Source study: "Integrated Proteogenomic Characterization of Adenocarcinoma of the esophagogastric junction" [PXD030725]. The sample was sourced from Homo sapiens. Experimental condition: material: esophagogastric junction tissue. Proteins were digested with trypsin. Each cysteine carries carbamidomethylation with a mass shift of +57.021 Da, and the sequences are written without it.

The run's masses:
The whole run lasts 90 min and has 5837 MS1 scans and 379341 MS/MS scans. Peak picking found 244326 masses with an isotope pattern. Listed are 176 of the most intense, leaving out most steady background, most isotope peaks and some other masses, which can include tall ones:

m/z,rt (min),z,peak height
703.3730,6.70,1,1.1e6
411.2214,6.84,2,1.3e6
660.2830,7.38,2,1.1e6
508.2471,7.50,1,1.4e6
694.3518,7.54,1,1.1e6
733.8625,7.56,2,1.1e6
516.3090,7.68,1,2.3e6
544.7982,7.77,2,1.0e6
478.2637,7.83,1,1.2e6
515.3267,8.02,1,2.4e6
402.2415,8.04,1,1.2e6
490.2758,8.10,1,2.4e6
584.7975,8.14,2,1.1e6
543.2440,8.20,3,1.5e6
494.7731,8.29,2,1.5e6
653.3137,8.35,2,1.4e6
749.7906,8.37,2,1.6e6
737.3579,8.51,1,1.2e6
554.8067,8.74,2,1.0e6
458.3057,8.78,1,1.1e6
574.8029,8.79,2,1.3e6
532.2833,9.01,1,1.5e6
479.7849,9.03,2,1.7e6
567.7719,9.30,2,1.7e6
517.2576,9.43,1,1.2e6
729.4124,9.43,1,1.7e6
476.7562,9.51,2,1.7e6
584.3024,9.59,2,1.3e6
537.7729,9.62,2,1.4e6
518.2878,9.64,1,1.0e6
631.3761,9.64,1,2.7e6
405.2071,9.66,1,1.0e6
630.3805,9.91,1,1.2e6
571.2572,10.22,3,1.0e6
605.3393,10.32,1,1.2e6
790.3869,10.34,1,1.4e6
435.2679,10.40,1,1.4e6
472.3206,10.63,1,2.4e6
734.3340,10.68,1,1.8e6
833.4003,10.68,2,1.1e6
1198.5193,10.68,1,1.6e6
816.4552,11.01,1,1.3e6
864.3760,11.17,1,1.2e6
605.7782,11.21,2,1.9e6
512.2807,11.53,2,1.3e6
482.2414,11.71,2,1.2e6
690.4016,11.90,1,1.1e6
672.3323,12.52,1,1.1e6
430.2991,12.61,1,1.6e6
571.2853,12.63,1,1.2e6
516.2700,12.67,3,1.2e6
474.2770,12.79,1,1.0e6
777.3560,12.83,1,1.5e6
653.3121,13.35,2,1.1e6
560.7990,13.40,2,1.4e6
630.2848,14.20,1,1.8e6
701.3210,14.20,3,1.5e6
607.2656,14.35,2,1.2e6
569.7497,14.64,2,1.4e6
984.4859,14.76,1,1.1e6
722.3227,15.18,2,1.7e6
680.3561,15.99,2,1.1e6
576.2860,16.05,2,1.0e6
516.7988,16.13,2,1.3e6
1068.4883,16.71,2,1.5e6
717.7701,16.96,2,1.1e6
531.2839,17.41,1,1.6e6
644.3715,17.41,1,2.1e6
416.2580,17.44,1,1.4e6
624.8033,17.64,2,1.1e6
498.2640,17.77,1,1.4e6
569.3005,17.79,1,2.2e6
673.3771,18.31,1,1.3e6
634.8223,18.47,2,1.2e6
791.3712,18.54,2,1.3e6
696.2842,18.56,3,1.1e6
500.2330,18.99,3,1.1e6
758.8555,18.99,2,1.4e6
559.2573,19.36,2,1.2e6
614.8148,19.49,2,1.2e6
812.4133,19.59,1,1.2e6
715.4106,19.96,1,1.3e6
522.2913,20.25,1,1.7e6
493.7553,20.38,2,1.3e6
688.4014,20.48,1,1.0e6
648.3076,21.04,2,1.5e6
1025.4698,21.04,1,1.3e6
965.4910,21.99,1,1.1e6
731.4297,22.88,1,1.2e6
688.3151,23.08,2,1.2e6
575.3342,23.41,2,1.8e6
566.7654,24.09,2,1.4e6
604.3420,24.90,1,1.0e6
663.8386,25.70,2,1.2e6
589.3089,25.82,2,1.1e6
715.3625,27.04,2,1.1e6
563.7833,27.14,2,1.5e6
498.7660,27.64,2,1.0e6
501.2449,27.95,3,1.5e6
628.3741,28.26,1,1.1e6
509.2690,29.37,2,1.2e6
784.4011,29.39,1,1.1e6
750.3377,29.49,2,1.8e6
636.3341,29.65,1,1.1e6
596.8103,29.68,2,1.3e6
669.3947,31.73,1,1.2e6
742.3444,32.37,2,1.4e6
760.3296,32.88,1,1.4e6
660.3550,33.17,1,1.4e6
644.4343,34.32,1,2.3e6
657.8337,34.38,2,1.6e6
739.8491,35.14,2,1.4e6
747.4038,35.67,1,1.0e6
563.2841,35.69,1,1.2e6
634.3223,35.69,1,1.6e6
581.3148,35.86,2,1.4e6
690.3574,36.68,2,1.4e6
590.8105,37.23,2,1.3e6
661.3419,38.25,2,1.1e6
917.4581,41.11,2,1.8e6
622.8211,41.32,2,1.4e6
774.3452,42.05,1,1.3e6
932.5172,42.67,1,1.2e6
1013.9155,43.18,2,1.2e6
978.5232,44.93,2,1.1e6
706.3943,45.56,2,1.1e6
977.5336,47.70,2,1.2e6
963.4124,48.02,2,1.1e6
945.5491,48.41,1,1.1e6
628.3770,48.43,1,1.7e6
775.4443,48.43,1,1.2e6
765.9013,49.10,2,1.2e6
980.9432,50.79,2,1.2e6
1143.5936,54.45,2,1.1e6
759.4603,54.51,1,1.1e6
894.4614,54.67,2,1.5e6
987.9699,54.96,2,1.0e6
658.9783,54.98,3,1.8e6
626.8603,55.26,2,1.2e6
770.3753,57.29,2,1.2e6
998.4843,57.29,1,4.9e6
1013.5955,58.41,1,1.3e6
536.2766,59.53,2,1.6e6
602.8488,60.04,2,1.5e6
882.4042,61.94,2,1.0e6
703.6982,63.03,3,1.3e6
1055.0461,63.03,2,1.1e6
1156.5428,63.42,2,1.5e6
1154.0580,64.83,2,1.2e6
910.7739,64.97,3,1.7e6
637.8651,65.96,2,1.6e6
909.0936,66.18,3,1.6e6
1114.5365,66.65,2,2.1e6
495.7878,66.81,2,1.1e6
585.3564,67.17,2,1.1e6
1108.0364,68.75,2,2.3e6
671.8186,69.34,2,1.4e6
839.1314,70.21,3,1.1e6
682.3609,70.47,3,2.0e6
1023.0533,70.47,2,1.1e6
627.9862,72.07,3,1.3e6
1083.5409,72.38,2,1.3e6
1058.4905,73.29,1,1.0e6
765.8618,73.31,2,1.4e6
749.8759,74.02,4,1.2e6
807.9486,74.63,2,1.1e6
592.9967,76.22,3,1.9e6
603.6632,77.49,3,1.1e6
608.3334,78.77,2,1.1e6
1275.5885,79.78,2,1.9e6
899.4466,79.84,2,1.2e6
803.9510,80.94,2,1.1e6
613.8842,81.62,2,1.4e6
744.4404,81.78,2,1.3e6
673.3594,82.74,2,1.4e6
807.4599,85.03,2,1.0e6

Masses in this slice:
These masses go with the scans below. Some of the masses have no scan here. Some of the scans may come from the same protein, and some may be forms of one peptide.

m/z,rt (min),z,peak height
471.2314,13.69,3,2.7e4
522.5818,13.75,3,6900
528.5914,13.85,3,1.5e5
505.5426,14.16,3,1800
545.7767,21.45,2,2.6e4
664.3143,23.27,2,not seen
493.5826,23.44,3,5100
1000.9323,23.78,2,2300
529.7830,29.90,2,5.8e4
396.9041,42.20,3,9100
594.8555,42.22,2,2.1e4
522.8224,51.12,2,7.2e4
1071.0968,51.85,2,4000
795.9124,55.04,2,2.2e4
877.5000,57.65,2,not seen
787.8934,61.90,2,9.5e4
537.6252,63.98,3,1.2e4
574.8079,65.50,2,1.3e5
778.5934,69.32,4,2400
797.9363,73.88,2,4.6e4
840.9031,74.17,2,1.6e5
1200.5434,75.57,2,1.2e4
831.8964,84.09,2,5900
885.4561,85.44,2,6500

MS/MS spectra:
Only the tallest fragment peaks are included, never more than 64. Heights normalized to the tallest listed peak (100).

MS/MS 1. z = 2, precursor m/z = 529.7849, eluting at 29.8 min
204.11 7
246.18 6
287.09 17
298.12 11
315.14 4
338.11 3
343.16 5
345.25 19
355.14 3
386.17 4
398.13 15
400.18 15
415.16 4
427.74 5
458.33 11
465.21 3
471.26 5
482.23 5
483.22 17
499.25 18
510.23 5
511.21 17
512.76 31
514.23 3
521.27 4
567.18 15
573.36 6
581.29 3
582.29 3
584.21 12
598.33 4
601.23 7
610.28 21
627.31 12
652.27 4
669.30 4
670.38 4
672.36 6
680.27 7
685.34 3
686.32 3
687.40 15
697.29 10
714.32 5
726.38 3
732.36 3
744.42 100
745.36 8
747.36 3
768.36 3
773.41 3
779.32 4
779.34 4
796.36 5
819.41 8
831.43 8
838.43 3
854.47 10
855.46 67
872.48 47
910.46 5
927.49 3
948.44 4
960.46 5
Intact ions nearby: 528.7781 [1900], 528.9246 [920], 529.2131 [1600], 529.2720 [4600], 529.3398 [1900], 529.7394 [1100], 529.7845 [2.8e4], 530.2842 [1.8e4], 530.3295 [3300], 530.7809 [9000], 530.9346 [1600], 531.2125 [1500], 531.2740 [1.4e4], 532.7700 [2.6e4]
Ion assignments:
y2 246.18
y3 345.25
y4 458.33
y5 573.36
y6 687.40
y7 744.42
y8 872.48
b2 315.14
b5 601.23
b6 714.32
y6-NH3 670.38
y8-H2O 854.47
y8-NH3 855.46
y8-H2O²⁺ 427.74
b2-NH3 298.12
b3-NH3 355.14
b5-NH3 584.21
b6-NH3 697.29
b7-NH3 796.36
a6 686.32
precursor-NH3²⁺ 521.27
int(GND) 287.09
int(NDI) 343.16
int(GNDI) 400.18
int(QGND) 415.16
Call: WQGNDIVVK
Probability: 99%
Runners-up: none
From: Scaffold protein ILK (ILK, Q13418)

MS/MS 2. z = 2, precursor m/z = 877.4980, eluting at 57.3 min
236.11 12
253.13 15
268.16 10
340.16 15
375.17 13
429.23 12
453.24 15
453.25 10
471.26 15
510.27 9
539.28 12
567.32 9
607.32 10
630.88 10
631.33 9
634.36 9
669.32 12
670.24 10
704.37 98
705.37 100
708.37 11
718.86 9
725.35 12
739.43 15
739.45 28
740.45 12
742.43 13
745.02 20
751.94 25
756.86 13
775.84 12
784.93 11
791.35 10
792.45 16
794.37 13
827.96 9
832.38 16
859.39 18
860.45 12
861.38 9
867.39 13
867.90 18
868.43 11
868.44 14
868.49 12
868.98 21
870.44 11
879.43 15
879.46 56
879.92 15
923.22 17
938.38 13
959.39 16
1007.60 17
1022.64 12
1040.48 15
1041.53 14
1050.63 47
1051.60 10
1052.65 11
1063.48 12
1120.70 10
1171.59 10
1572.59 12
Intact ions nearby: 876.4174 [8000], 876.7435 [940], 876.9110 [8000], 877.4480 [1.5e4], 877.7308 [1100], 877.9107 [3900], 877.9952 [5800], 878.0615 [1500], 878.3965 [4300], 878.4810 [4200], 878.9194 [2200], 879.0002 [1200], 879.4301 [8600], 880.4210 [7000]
Ion assignments:
y2 253.13
y3 340.16
y4 453.25
y5 510.27
y6 607.32
y7 704.37
y15²⁺ 792.45
y16²⁺ 827.96
b7 739.45
b10 1050.63
y12-NH3²⁺ 634.36
b15-H2O²⁺ 742.43
a10 1022.64
precursor-H2O²⁺ 868.49
precursor-NH3²⁺ 868.98
int(PGI) 268.16
Call: VALEGLRPTIPPGISPH
Probability: 99%
Runners-up: none
From: Scaffold protein ILK (ILK, Q13418)

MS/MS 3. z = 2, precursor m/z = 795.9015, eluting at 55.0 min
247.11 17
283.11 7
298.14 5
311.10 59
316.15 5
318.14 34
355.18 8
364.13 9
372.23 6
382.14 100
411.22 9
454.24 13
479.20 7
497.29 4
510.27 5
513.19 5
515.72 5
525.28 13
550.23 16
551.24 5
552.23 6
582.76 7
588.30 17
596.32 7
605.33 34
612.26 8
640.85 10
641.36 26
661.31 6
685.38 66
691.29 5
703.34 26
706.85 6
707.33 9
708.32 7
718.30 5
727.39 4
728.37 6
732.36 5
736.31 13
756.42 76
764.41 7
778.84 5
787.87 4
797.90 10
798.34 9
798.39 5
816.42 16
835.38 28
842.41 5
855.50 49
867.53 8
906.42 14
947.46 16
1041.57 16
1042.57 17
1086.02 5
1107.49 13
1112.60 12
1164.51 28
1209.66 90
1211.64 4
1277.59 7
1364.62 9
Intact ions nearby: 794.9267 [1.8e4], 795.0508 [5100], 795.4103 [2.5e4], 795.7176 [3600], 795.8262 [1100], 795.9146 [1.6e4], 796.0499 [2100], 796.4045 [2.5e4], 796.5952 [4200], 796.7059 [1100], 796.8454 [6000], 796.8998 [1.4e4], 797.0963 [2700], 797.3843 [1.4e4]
Ion assignments:
y6 685.38
y7 756.42
y8 855.50
y9 1041.57
y10 1112.60
y11 1209.66
y11²⁺ 605.33
y12²⁺ 640.85
b2 311.10
b3 382.14
b4 479.20
b5 550.23
b6 736.31
b7 835.38
b8 906.42
b2-CH4SO 247.11
b3-CH4SO 318.14
b3-H2O 364.13
b6-H2O 718.30
b8-CH4SO 842.41
a2 283.11
a6 708.32
int(APE) 298.14
int(PAW) 355.18
int(PEAL) 411.22
int(PAWV) 454.24
y9+i 1042.57
Call: M[Oxidation]YAPAWVAPEALQK
Probability: 99%
Runners-up: none
From: Scaffold protein ILK (ILK, Q13418)

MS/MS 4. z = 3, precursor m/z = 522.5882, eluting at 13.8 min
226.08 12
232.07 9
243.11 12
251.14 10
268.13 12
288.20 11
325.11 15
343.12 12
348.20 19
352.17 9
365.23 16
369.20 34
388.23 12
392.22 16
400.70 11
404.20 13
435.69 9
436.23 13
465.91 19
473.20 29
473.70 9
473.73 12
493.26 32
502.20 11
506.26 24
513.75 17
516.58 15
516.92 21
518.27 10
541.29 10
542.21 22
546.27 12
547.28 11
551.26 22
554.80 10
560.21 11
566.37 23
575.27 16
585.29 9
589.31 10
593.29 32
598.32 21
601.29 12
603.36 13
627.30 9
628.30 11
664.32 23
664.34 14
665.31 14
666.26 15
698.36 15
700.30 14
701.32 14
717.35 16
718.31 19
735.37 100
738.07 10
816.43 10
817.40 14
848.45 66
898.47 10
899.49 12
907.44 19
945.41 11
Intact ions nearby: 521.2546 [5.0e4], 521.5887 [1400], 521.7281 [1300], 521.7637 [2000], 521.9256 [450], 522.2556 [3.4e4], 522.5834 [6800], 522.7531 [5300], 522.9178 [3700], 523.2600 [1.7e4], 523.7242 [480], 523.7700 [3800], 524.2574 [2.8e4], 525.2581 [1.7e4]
Ion assignments:
y3 369.20
y4 506.26
y5 593.29
y6 664.32
y7 735.37
y8 848.45
y9²⁺ 493.26
y11²⁺ 598.32
b7 718.31
y3-NH3 352.17
y5-H2O 575.27
y7-H2O 717.35
y10-NH3²⁺ 541.29
y11-H2O²⁺ 589.31
b7-H2O 700.30
precursor-H2O³⁺ 516.58
precursor-NH3³⁺ 516.92
int(PLH) 348.20
int(PLHLAA) 603.36
Call: GDDT[Dehydrated]PLHLAASHGHR
Probability: 35%
Runners-up: GDD[Dehydrated]TPLHLAASHGHR [25%]; GD[Dehydrated]DTPLHLAASHGHR [25%]
The doubt is over which residue is modified.
From: Scaffold protein ILK (ILK, Q13418)

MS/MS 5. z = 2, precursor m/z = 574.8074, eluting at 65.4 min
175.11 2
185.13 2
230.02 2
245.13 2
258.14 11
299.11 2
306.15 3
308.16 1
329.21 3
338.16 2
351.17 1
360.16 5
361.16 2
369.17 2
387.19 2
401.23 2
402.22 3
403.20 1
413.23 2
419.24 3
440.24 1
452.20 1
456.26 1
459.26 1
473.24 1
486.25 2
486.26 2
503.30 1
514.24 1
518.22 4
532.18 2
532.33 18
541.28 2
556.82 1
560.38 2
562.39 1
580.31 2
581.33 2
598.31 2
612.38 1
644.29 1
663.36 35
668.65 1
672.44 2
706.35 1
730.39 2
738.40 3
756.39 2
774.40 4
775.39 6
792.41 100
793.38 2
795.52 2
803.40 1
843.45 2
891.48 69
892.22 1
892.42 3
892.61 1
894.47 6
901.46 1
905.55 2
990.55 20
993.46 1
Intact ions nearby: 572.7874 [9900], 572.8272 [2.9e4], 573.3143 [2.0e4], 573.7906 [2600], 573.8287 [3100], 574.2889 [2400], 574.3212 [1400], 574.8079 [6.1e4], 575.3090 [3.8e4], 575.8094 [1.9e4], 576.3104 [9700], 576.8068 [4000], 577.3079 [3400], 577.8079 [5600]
Ion assignments:
y3 419.24
y4 532.33
y5 663.36
y6 792.41
y7 891.48
y8 990.55
b3 258.14
b5 486.25
b7 730.39
b8 843.45
y3-H2O 401.23
y3-NH3 402.22
y6-H2O 774.40
y6-NH3 775.39
int(ML) 245.13
int(VEML) 473.24
Call: SAVVEMLIMR
Probability: 99%
Runners-up: none
From: Scaffold protein ILK (ILK, Q13418)

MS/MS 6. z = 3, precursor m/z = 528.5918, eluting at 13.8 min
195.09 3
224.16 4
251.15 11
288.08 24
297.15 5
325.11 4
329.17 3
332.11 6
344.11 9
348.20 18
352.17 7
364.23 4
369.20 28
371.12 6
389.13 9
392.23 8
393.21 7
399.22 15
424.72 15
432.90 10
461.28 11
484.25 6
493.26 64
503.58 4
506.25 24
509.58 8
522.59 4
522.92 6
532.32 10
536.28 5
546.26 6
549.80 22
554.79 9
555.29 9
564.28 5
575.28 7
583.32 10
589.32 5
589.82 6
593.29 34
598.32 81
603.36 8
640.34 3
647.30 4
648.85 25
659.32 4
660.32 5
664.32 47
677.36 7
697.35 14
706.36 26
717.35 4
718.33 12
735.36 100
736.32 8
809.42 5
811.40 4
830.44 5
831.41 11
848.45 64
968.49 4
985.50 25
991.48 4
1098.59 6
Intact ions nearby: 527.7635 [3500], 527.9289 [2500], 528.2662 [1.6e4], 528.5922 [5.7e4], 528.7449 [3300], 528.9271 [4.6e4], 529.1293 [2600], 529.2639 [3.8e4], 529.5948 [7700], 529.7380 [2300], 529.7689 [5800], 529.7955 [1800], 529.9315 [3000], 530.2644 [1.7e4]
Ion assignments:
y3 369.20
y4 506.25
y5 593.29
y5²⁺ 297.15
y6 664.32
y7 735.36
y8 848.45
y8²⁺ 424.72
y9 985.50
y9²⁺ 493.26
y10 1098.59
y10²⁺ 549.80
y11²⁺ 598.32
y12²⁺ 648.85
y12³⁺ 432.90
y13²⁺ 706.36
y14³⁺ 509.58
b3 288.08
b4 389.13
b7 736.32
b10 991.48
y3-NH3 352.17
y5-H2O 575.28
y6-NH3 647.30
y7-H2O 717.35
y7-NH3 718.33
y8-H2O 830.44
y8-NH3 831.41
y9-H2O²⁺ 484.25
y11-H2O²⁺ 589.32
y11-NH3²⁺ 589.82
y13-H2O²⁺ 697.35
b4-H2O 371.12
precursor-H2O³⁺ 522.59
int(HG) 195.09
int(LH) 251.15
int(DDT) 332.11
int(PLH) 348.20
int(LHL) 364.23
int(PLHL) 461.28
int(PLHLA) 532.32
int(PLHLAA) 603.36
precursor-H2O³⁺+i 522.92
Call: GDDTPLHLAASHGHR
Probability: 99%
Runners-up: none
From: Scaffold protein ILK (ILK, Q13418)

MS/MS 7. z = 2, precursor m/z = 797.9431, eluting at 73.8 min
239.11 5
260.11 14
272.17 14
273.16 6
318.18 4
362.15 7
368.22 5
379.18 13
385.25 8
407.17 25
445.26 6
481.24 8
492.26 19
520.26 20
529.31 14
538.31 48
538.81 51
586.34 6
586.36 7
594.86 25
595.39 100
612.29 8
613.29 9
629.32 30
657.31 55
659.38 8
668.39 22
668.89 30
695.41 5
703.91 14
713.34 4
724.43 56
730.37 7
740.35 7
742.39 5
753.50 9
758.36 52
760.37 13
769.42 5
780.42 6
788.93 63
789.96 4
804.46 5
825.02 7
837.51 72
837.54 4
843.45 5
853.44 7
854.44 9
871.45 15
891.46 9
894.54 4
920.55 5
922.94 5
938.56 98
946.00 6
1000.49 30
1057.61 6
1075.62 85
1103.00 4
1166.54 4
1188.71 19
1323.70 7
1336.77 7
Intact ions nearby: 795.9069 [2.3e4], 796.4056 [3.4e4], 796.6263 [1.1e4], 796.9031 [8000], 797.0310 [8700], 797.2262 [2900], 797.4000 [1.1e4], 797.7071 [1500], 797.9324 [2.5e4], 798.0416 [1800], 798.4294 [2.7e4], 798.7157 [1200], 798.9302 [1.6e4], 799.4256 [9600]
Ion assignments:
y2 272.17
y3 385.25
y5 595.39
y6 724.43
y7 837.51
y8 938.56
y9 1075.62
y9²⁺ 538.31
y10 1188.71
y10²⁺ 594.86
y11²⁺ 668.39
y12²⁺ 703.91
y13²⁺ 769.42
b3 260.11
b4 407.17
b5 520.26
b6 657.31
b7 758.36
b8 871.45
b9 1000.49
b12 1323.70
y3-NH3 368.22
y8-H2O 920.55
y9-H2O 1057.61
y9-H2O²⁺ 529.31
y10-NH3²⁺ 586.34
y11-H2O²⁺ 659.38
b7-H2O 740.35
b8-H2O 853.44
a4 379.18
a5 492.26
a6 629.32
a7 730.37
a8 843.45
precursor-H2O²⁺ 788.93
int(HTLE) 481.24
y9²⁺+i 538.81
y11²⁺+i 668.89
Call: GMAFLHTLEPLIPR
Probability: 99%
Runners-up: none
From: Scaffold protein ILK (ILK, Q13418)

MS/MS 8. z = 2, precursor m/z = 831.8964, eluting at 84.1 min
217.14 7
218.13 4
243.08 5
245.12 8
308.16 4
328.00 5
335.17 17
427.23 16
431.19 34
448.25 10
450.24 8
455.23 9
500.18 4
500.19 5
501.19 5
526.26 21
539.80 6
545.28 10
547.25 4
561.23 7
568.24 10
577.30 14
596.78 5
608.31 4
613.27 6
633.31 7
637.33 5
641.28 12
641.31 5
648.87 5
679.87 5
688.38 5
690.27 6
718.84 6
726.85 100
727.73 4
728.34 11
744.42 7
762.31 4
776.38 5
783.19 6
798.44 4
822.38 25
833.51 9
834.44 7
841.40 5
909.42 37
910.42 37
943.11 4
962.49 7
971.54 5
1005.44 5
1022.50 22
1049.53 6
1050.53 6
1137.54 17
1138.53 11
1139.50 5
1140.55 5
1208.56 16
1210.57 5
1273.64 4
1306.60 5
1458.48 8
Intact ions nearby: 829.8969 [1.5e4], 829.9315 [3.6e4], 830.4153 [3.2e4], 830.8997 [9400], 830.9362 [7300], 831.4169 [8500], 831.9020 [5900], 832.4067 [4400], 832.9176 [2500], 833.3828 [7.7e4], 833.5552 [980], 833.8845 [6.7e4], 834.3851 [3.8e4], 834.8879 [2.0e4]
Ion assignments:
y3 335.17
y4 448.25
y5 577.30
y7 822.38
y8 909.42
y9 1022.50
y10 1137.54
y11 1208.56
y13²⁺ 726.85
y14²⁺ 776.38
b3 308.16
b4 455.23
b5 526.26
b6 641.28
b8 841.40
a4 427.23
y8+i 910.42
Call: [Glu->pyro-Glu]-EVPFADLSNMEIGMK
Probability: 90%
Runners-up: none
From: Scaffold protein ILK (ILK, Q13418)

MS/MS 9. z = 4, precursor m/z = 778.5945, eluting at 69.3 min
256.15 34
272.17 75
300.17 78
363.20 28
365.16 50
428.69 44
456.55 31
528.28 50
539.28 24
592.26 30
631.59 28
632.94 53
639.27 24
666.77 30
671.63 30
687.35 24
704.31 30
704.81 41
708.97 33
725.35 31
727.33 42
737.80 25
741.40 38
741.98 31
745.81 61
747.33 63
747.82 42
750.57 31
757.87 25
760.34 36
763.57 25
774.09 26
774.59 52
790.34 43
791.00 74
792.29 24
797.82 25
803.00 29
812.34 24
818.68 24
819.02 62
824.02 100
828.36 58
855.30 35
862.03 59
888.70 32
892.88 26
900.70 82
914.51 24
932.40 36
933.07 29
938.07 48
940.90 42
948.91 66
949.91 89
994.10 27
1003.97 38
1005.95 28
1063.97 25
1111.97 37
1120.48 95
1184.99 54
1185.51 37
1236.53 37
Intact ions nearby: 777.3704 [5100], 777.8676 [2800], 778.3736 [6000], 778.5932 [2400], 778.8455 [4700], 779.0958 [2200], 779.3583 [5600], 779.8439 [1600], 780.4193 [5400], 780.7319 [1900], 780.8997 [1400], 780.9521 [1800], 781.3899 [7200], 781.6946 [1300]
Ion assignments:
y4 592.26
y5²⁺ 365.16
y11³⁺ 456.55
y16²⁺ 948.91
y16³⁺ 632.94
y19²⁺ 1120.48
y19³⁺ 747.33
y20²⁺ 1184.99
y20³⁺ 790.34
y21³⁺ 824.02
y22³⁺ 862.03
y24³⁺ 938.07
b2 300.17
b4 528.28
y19-NH3²⁺ 1111.97
b6-H2O 725.35
b16-H2O²⁺ 932.40
a2 272.17
precursor-H2O⁴⁺ 774.09
Call: LWLDNTEN[Deamidated]DLNQGDDHGFSPLHWACR
Probability: 40%
Runners-up: LWLDNTENDLN[Deamidated]QGDDHGFSPLHWACR [5%]
The doubt is over which residue is modified.
From: Scaffold protein ILK (ILK, Q13418), if the peptide is right

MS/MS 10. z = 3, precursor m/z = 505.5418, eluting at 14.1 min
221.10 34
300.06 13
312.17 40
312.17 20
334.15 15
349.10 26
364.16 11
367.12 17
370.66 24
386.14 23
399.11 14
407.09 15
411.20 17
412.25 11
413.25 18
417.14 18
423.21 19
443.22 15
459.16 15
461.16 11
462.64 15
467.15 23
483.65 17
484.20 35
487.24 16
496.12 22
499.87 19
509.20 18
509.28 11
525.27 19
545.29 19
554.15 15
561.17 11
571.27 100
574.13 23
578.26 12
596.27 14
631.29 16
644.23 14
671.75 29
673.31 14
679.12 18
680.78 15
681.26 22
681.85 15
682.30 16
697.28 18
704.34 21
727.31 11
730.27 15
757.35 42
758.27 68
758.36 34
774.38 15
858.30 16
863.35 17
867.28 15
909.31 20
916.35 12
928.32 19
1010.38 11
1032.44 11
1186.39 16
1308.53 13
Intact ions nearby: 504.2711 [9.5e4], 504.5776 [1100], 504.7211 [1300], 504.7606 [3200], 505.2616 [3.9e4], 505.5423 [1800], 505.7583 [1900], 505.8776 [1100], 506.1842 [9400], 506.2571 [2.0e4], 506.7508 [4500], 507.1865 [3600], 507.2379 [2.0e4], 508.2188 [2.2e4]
Ion assignments:
y2 312.17
y4 571.27
y5 757.35
b4 484.20
b5 644.23
b6 758.27
y5-NH3²⁺ 370.66
y10-NH3²⁺ 680.78
b3-H2O 367.12
a6 730.27
precursor-NH3³⁺ 499.87
int(CNW) 461.16
Call: HCSVCNWCVHR
Probability: 98%
Runners-up: none
From: Palmitoyltransferase ZDHHC4 (ZDHHC4, Q9NPG8)

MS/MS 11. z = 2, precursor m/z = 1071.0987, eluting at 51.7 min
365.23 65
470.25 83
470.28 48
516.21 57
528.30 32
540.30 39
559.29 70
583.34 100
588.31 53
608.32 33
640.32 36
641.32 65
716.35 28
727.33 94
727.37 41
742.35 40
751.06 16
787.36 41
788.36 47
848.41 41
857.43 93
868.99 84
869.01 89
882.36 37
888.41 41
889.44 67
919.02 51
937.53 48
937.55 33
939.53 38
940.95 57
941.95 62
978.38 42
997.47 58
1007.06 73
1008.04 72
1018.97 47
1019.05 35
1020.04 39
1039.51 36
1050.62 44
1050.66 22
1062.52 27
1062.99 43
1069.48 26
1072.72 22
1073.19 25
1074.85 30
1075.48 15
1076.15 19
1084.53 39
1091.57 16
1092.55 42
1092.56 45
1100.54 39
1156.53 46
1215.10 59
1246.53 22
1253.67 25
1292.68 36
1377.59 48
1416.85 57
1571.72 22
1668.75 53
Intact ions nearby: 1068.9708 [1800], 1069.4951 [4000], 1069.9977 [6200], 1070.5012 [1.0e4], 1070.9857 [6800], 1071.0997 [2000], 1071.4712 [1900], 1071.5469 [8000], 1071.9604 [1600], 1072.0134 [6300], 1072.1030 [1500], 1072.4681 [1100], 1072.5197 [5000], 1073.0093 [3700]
Compared with scan 2, the neutral mass is about 387.20 Da heavier. Shared peaks include scan 2's b10. Shifted by that mass: scan 2's y2 to 640.32 (y5 here), y3 to 727.37 (y6 here), y7 to 1091.57 (y10 here).
Ion assignments:
y5 640.32
y6 727.37
y10 1091.57
b5 470.25
b6 583.34
b9 937.55
b10 1050.62
Call: VALEGLRPTIPPGISPHVCK
Probability: 90%
Runners-up: none
From: Scaffold protein ILK (ILK, Q13418)

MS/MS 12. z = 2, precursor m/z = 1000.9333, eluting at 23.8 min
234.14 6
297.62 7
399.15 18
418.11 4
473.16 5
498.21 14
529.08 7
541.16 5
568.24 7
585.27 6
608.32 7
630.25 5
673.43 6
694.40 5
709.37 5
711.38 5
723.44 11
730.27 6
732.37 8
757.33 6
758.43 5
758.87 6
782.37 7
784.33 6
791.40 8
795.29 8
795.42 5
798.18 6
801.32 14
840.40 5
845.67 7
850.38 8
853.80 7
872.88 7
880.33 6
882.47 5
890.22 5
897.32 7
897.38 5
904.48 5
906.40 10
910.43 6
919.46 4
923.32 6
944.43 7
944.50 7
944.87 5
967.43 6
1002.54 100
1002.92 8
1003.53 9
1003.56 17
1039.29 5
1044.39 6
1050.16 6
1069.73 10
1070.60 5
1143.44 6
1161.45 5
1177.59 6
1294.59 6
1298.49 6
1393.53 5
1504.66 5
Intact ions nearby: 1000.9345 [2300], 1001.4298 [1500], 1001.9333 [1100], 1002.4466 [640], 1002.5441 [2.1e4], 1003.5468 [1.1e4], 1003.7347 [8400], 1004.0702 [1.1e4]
Ion assignments:
y2 234.14
y6 608.32
y7 709.37
b4 399.15
b5 498.21
b8 801.32
b12 1161.45
b14 1393.53
y17-H2O²⁺ 850.38
b12-H2O 1143.44
Call: DPADVSSESDSAMTSSTVSK
Probability: 90%
Runners-up: none
From: Beclin 1-associated autophagy-related key regulator (ATG14, Q6ZNE5)

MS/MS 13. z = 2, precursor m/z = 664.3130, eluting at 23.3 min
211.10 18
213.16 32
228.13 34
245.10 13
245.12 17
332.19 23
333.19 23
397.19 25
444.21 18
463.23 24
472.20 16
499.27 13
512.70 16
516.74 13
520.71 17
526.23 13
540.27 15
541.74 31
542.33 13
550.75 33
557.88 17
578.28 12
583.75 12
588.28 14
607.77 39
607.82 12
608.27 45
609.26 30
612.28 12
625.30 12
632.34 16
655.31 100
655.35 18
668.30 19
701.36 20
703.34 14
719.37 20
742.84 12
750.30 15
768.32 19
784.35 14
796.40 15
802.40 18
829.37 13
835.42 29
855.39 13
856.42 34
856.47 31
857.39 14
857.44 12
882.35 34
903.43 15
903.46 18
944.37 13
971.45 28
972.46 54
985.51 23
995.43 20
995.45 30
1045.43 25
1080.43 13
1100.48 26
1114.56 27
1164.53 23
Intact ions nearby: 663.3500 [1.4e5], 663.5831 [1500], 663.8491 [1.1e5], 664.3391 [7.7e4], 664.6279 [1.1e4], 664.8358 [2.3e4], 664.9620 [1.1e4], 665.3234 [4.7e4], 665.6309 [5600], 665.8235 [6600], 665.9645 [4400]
Ion assignments:
y2 333.19
y5 632.34
y6 719.37
y7 856.42
y8 971.45
y9 1100.48
y9²⁺ 550.75
y10²⁺ 607.77
b2 228.13
b4 472.20
b5 609.26
b8 882.35
b9 995.43
y6-H2O 701.36
y9-H2O²⁺ 541.74
b2-NH3 211.10
precursor-H2O²⁺ 655.31
y10²⁺+i 608.27
Call: LNEN[Deamidated]HSGELWK
Probability: 99%
Runners-up: none
From: Scaffold protein ILK (ILK, Q13418)

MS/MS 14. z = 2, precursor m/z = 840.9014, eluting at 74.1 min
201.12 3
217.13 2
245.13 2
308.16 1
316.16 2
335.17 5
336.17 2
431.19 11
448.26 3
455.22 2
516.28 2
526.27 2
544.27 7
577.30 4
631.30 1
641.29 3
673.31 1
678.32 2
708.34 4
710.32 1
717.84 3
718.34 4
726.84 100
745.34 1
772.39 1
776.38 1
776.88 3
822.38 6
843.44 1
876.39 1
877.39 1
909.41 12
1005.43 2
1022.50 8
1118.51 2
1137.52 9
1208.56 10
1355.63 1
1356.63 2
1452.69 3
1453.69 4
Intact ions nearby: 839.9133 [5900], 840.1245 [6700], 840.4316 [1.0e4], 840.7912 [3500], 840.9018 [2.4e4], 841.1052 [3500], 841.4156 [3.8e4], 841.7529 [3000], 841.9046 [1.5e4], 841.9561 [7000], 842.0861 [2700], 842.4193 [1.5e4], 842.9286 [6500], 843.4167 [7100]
Relative to scan 8, this peptide measures about 18.01 Da heavier. Recurring here: scan 8's y5, y7, y8, y9, y10, y11, y13²⁺ and y14²⁺. Shifted by that mass: scan 8's b5 to 544.27.
Ion assignments:
y3 335.17
y4 448.26
y5 577.30
y6 708.34
y7 822.38
y8 909.41
y9 1022.50
y10 1137.52
y11 1208.56
y12 1355.63
y12²⁺ 678.32
y13 1452.69
y13²⁺ 726.84
y14²⁺ 776.38
b5 544.27
b7 772.39
y13-H2O²⁺ 717.84
b3-H2O 308.16
b4-H2O 455.22
b5-H2O 526.27
b6-H2O 641.29
a2 201.12
a5 516.28
int(PF-CO) 217.13
int(PF) 245.13
int(PFA) 316.16
int(PFAD) 431.19
int(PFADLS) 631.30
y13-H2O²⁺+i 718.34
y12+i 1356.63
y13+i 1453.69
Call: EVPFADLSNMEIGMK
Probability: 99%
Runners-up: none
From: Scaffold protein ILK (ILK, Q13418)

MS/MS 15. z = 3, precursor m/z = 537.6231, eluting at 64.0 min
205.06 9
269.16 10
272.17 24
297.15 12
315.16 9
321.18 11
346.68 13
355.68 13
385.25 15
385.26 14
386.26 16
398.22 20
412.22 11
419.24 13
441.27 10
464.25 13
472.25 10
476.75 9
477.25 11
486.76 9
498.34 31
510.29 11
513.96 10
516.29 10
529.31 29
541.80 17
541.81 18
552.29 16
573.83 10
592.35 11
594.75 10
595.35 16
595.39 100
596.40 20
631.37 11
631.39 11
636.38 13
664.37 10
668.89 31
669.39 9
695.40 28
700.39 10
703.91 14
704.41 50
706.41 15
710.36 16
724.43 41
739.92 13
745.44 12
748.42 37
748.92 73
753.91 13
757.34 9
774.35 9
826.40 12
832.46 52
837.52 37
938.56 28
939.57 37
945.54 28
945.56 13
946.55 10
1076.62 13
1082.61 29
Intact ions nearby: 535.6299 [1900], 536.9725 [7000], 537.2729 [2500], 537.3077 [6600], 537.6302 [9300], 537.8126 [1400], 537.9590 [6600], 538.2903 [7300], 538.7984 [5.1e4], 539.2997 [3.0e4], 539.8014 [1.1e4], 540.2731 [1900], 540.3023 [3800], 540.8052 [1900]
Relative to scan 7, this peptide measures about 15.98 Da heavier. Shared peaks include that scan's y2, y3, y5, y6, y7, y8 and y12²⁺. Shifted by that mass: scan 7's b7 to 774.35.
Ion assignments:
y2 272.17
y3 385.25
y4 498.34
y5 595.39
y6 724.43
y7 837.52
y8 938.56
y12²⁺ 703.91
b2 205.06
b7 774.35
y9-H2O²⁺ 529.31
b5-CH4SO 472.25
b7-CH4SO 710.36
precursor-CH4SO³⁺ 516.29
int(FLH) 398.22
Call: GM[Oxidation]AFLHTLEPLIPR
Probability: 99%
Runners-up: none
From: Scaffold protein ILK (ILK, Q13418)

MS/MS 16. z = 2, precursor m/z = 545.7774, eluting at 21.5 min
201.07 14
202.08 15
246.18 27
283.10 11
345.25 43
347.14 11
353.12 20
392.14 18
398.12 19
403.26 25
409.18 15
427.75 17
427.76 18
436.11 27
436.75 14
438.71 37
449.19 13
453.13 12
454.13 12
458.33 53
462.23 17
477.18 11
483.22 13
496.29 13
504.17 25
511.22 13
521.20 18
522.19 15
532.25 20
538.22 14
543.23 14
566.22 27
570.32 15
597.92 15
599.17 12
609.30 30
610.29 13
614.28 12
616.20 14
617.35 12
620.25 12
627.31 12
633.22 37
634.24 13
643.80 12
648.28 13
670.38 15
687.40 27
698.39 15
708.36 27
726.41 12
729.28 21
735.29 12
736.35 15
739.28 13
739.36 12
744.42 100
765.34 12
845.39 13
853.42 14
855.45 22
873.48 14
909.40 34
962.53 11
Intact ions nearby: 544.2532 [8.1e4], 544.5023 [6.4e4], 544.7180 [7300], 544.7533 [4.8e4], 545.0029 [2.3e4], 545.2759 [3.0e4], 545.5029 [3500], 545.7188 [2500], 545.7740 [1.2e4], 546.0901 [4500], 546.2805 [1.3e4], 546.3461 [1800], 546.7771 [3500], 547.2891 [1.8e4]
Compared with scan 1, the neutral mass is about 31.98 Da heavier. Recurring here: that scan's y2, y3, y4, y6 and y7. Moved by the same mass: scan 1's b2 to 347.14, b5 to 633.22.
Ion assignments:
y2 246.18
y3 345.25
y4 458.33
y6 687.40
y7 744.42
y8²⁺ 436.75
b2 347.14
b5 633.22
y6-NH3 670.38
y7-H2O 726.41
y8-NH3 855.45
y8-H2O²⁺ 427.75
b5-NH3 616.20
b6-NH3 729.28
Call: W[Dioxidation]QGNDIVVK
Probability: 90%
Runners-up: none
From: Scaffold protein ILK (ILK, Q13418)

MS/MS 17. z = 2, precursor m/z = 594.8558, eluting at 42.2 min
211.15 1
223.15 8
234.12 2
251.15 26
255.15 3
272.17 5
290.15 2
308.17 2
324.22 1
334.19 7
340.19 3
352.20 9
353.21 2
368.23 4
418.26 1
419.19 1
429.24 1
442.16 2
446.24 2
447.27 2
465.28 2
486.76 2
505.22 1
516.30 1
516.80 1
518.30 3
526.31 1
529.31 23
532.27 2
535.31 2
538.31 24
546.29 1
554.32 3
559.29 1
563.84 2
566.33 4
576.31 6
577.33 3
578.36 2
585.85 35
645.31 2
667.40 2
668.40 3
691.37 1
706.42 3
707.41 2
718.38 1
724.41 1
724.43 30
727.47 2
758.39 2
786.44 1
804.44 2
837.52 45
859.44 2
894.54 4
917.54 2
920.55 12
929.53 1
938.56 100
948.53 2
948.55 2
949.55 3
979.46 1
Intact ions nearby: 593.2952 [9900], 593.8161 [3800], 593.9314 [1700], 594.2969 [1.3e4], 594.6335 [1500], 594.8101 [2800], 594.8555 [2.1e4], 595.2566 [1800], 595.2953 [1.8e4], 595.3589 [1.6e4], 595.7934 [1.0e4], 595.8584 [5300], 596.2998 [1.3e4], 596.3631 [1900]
Compared with scan 7, the neutral mass is about 406.17 Da lighter. The peaks in common include scan 7's y2, y6, y7, y8 and y9²⁺. Moved by the same mass: that scan's b6 to 251.15 (b2 here), b7 to 352.20 (b3 here), b8 to 465.28 (b4 here), b12 to 917.54 (b8 here).
Ion assignments:
y2 272.17
y6 724.43
y7 837.52
y8 938.56
y9²⁺ 538.31
b2 251.15
b3 352.20
b4 465.28
b6 691.37
b7 804.44
b8 917.54
y3-NH3 368.23
y5-NH3 578.36
y6-H2O 706.42
y6-NH3 707.41
y8-H2O 920.55
y9-H2O²⁺ 529.31
b3-H2O 334.19
b4-H2O 447.27
b5-H2O 576.31
b7-H2O 786.44
a2 223.15
precursor-H2O²⁺ 585.85
int(PLI) 324.22
int(LEP) 340.19
Call: LHTLEPLIPR
Probability: 99%
Runners-up: none
From: Scaffold protein ILK (ILK, Q13418)

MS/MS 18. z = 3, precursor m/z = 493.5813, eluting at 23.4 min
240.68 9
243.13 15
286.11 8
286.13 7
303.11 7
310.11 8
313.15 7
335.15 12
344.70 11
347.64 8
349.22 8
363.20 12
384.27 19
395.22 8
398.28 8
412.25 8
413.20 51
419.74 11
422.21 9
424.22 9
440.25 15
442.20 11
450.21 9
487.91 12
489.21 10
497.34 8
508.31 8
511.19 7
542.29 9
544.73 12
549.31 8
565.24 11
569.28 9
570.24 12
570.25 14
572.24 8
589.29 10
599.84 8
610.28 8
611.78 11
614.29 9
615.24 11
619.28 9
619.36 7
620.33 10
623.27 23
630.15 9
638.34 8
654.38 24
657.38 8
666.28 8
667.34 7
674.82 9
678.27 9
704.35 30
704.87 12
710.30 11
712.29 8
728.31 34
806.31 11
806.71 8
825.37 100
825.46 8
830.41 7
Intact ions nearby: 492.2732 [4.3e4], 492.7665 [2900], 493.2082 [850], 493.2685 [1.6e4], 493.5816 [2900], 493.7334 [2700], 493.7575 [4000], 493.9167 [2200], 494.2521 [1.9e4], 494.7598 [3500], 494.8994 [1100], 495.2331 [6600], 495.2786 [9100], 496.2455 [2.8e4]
Ion assignments:
y5 570.25
y7 728.31
y8 825.37
y8²⁺ 413.20
y12²⁺ 619.28
b6 654.38
b8²⁺ 419.74
y2-H2O 243.13
y6-H2O 623.27
y7-H2O 710.30
y12-H2O²⁺ 610.28
y13-NH3²⁺ 674.82
b5-NH3 508.31
precursor-NH3³⁺ 487.91
int(KPSV) 412.25
int(PSAGH) 450.21
int(PSAGHD) 565.24
Call: IKPSVEPSAGHDEL
Probability: 70%
Runners-up: none
From: Stromal cell-derived factor 2-like protein 1 (SDF2L1, Q9HCN8), if the peptide is right

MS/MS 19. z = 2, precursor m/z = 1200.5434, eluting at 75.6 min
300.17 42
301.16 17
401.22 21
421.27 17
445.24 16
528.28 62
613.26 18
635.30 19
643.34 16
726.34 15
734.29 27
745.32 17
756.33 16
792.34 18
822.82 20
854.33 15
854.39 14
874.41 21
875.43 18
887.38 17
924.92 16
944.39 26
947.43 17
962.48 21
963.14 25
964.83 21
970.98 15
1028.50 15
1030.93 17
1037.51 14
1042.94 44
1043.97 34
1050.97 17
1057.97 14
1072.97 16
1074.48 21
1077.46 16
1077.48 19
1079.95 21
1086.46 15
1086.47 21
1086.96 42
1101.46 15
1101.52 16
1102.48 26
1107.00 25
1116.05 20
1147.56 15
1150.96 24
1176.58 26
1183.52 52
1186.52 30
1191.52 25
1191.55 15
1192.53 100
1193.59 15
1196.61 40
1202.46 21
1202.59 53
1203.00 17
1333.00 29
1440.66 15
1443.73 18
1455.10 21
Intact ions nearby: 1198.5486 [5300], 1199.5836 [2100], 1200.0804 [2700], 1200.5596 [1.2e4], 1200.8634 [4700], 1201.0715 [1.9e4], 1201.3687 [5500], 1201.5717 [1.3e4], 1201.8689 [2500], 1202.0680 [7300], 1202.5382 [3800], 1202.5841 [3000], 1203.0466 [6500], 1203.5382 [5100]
Ion assignments:
y8 887.38
y9 944.39
y11 1186.52
y19²⁺ 1050.97
b2 300.17
b4 528.28
b9 1101.46
b18²⁺ 1042.94
b19²⁺ 1086.47
y4-H2O 445.24
y14-NH3²⁺ 756.33
b6-NH3 726.34
b7-H2O 854.39
b19-H2O²⁺ 1077.46
precursor-H2O²⁺ 1191.55
b19²⁺+i 1086.96
Call: LWLDNTENDLNQGDDHGFSPL
Probability: 60%
Runners-up: none
From: Scaffold protein ILK (ILK, Q13418), if the peptide is right

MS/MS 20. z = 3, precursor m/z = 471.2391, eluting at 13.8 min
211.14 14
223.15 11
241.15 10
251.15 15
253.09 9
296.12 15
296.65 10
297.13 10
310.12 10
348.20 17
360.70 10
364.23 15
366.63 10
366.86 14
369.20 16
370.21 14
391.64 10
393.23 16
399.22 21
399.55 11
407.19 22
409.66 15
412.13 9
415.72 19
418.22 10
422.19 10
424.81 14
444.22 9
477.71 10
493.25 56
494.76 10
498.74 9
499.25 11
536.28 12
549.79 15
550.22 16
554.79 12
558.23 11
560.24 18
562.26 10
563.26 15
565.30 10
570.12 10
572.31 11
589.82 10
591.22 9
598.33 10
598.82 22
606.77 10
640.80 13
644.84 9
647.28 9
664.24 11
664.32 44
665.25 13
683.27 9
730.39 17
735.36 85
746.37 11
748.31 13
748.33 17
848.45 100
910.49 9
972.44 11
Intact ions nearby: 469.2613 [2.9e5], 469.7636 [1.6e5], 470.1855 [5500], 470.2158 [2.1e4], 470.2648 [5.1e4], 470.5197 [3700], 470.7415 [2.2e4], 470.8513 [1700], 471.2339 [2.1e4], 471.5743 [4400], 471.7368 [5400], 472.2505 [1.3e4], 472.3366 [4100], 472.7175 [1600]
Against scan 6, the neutral mass is about 172.06 Da lighter. Recurring here: that scan's y3, y6, y7, y8, y9²⁺, y10²⁺ and y11²⁺.
Ion assignments:
y3 369.20
y6 664.32
y7 735.36
y8 848.45
y9²⁺ 493.25
y10²⁺ 549.79
y11²⁺ 598.33
y11³⁺ 399.22
y8-H2O²⁺ 415.72
b3-H2O 296.12
b7-H2O 730.39
int(LHL) 364.23
Call: DTPLHLAASHGHR
Probability: 99%
Runners-up: none
From: Scaffold protein ILK (ILK, Q13418)

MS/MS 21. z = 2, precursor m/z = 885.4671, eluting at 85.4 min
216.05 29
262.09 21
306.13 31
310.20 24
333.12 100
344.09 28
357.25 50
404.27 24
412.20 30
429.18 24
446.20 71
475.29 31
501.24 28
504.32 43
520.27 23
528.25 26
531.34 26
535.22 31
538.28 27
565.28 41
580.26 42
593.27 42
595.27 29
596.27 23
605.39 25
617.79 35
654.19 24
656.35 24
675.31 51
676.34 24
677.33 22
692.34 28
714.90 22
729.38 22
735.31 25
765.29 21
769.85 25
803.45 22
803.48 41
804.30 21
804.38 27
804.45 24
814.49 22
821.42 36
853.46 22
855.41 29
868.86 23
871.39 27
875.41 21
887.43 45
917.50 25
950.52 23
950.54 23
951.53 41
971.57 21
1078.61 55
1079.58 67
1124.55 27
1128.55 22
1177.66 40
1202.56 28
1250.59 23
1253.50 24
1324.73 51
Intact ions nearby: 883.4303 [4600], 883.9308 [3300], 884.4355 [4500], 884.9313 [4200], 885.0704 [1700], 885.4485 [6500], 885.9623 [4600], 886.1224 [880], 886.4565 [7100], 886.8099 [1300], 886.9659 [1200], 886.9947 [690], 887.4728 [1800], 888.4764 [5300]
Ion assignments:
y3 357.25
y4 504.32
y7 803.48
y8 950.54
y9 1078.61
y10 1177.66
y11 1324.73
b2 262.09
b3 333.12
b4 446.20
b5 593.27
b6 692.34
y14-NH3²⁺ 803.45
b4-NH3 429.18
b6-NH3 675.31
a5 565.28
Call: M[Oxidation]NALFVQFAEVFPLK
Probability: 99%
Runners-up: none
From: Transmembrane protein 35B (TMEM35B, Q8NCS4)

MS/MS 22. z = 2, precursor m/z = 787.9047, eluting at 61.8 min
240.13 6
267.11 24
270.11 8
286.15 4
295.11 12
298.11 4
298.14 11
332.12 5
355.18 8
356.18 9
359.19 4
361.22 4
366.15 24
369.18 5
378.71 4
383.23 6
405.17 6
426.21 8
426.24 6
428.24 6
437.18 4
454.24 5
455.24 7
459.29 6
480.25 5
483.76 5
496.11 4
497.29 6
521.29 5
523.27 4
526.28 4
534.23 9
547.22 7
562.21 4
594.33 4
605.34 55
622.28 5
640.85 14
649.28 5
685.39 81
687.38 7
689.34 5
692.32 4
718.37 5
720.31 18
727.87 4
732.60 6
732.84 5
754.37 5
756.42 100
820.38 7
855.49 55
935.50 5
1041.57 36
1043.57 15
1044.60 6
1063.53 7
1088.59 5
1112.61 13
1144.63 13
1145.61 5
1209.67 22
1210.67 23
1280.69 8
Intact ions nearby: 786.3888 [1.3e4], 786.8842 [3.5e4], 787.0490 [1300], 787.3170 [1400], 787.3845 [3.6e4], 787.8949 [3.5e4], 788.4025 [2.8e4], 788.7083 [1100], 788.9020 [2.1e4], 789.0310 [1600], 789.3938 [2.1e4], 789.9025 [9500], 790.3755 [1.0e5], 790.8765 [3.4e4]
Relative to scan 3, the neutral mass is about 15.99 Da lighter. Recurring here: scan 3's y6, y7, y8, y9, y10, y11, y11²⁺ and y12²⁺. Moved by the same mass: that scan's b2 to 295.11, b3 to 366.15, b5 to 534.23, b6 to 720.31.
Ion assignments:
y4 459.29
y6 685.39
y7 756.42
y7²⁺ 378.71
y8 855.49
y9 1041.57
y9²⁺ 521.29
y10 1112.61
y11 1209.67
y11²⁺ 605.34
y12 1280.69
y12²⁺ 640.85
b2 295.11
b3 366.15
b5 534.23
b6 720.31
a2 267.11
a6 692.32
int(WV) 286.15
int(APE) 298.14
int(PAW) 355.18
int(APEA) 369.18
int(APAW) 426.21
int(PAWV) 454.24
y11+i 1210.67
Call: MYAPAWVAPEALQK
Probability: 99%
Runners-up: none
From: Scaffold protein ILK (ILK, Q13418)

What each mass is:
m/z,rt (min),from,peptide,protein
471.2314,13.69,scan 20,DTPLHLAASHGHR,ILK
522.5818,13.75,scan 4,GDDT[Dehydrated]PLHLAASHGHR (site uncertain),ILK
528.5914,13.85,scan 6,GDDTPLHLAASHGHR,ILK
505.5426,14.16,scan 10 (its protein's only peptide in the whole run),HCSVCNWCVHR,ZDHHC4 (rests on one peptide)
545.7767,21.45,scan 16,W[Dioxidation]QGNDIVVK,ILK
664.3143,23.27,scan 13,LNEN[Deamidated]HSGELWK,ILK
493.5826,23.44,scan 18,IKPSVEPSAGHDEL (uncertain),"SDF2L1, if the peptide is right"
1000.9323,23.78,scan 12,DPADVSSESDSAMTSSTVSK,ATG14
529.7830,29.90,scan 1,WQGNDIVVK,ILK
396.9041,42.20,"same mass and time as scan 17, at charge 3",LHTLEPLIPR,ILK
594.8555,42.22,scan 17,LHTLEPLIPR,ILK
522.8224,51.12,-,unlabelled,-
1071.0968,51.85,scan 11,VALEGLRPTIPPGISPHVCK,ILK
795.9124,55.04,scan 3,M[Oxidation]YAPAWVAPEALQK,ILK
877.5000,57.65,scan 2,VALEGLRPTIPPGISPH,ILK
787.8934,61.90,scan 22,MYAPAWVAPEALQK,ILK
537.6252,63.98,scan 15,GM[Oxidation]AFLHTLEPLIPR,ILK
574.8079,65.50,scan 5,SAVVEMLIMR,ILK
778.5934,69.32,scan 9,LWLDNTEN[Deamidated]DLNQGDDHGFSPLHWACR (only a guess),"ILK, if the peptide is right"
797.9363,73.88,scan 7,GMAFLHTLEPLIPR,ILK
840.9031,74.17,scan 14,EVPFADLSNMEIGMK,ILK
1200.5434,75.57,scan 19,LWLDNTENDLNQGDDHGFSPL (uncertain),"ILK, if the peptide is right"
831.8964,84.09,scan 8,[Glu->pyro-Glu]-EVPFADLSNMEIGMK,ILK
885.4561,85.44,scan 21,M[Oxidation]NALFVQFAEVFPLK,TMEM35B

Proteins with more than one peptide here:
- Scans 1, 2, 3, 4, 5, 6, 7, 8, 11, 13, 14, 15, 16, 17, 20 and 22: 11 peptides of Scaffold protein ILK (ILK, Q13418). These scans cover residues 47-56, 66-80, 199-209, 212-220, 304-317, 350-363 and 389-423 of its 452 residues. Scans 9 and 19 may belong here too.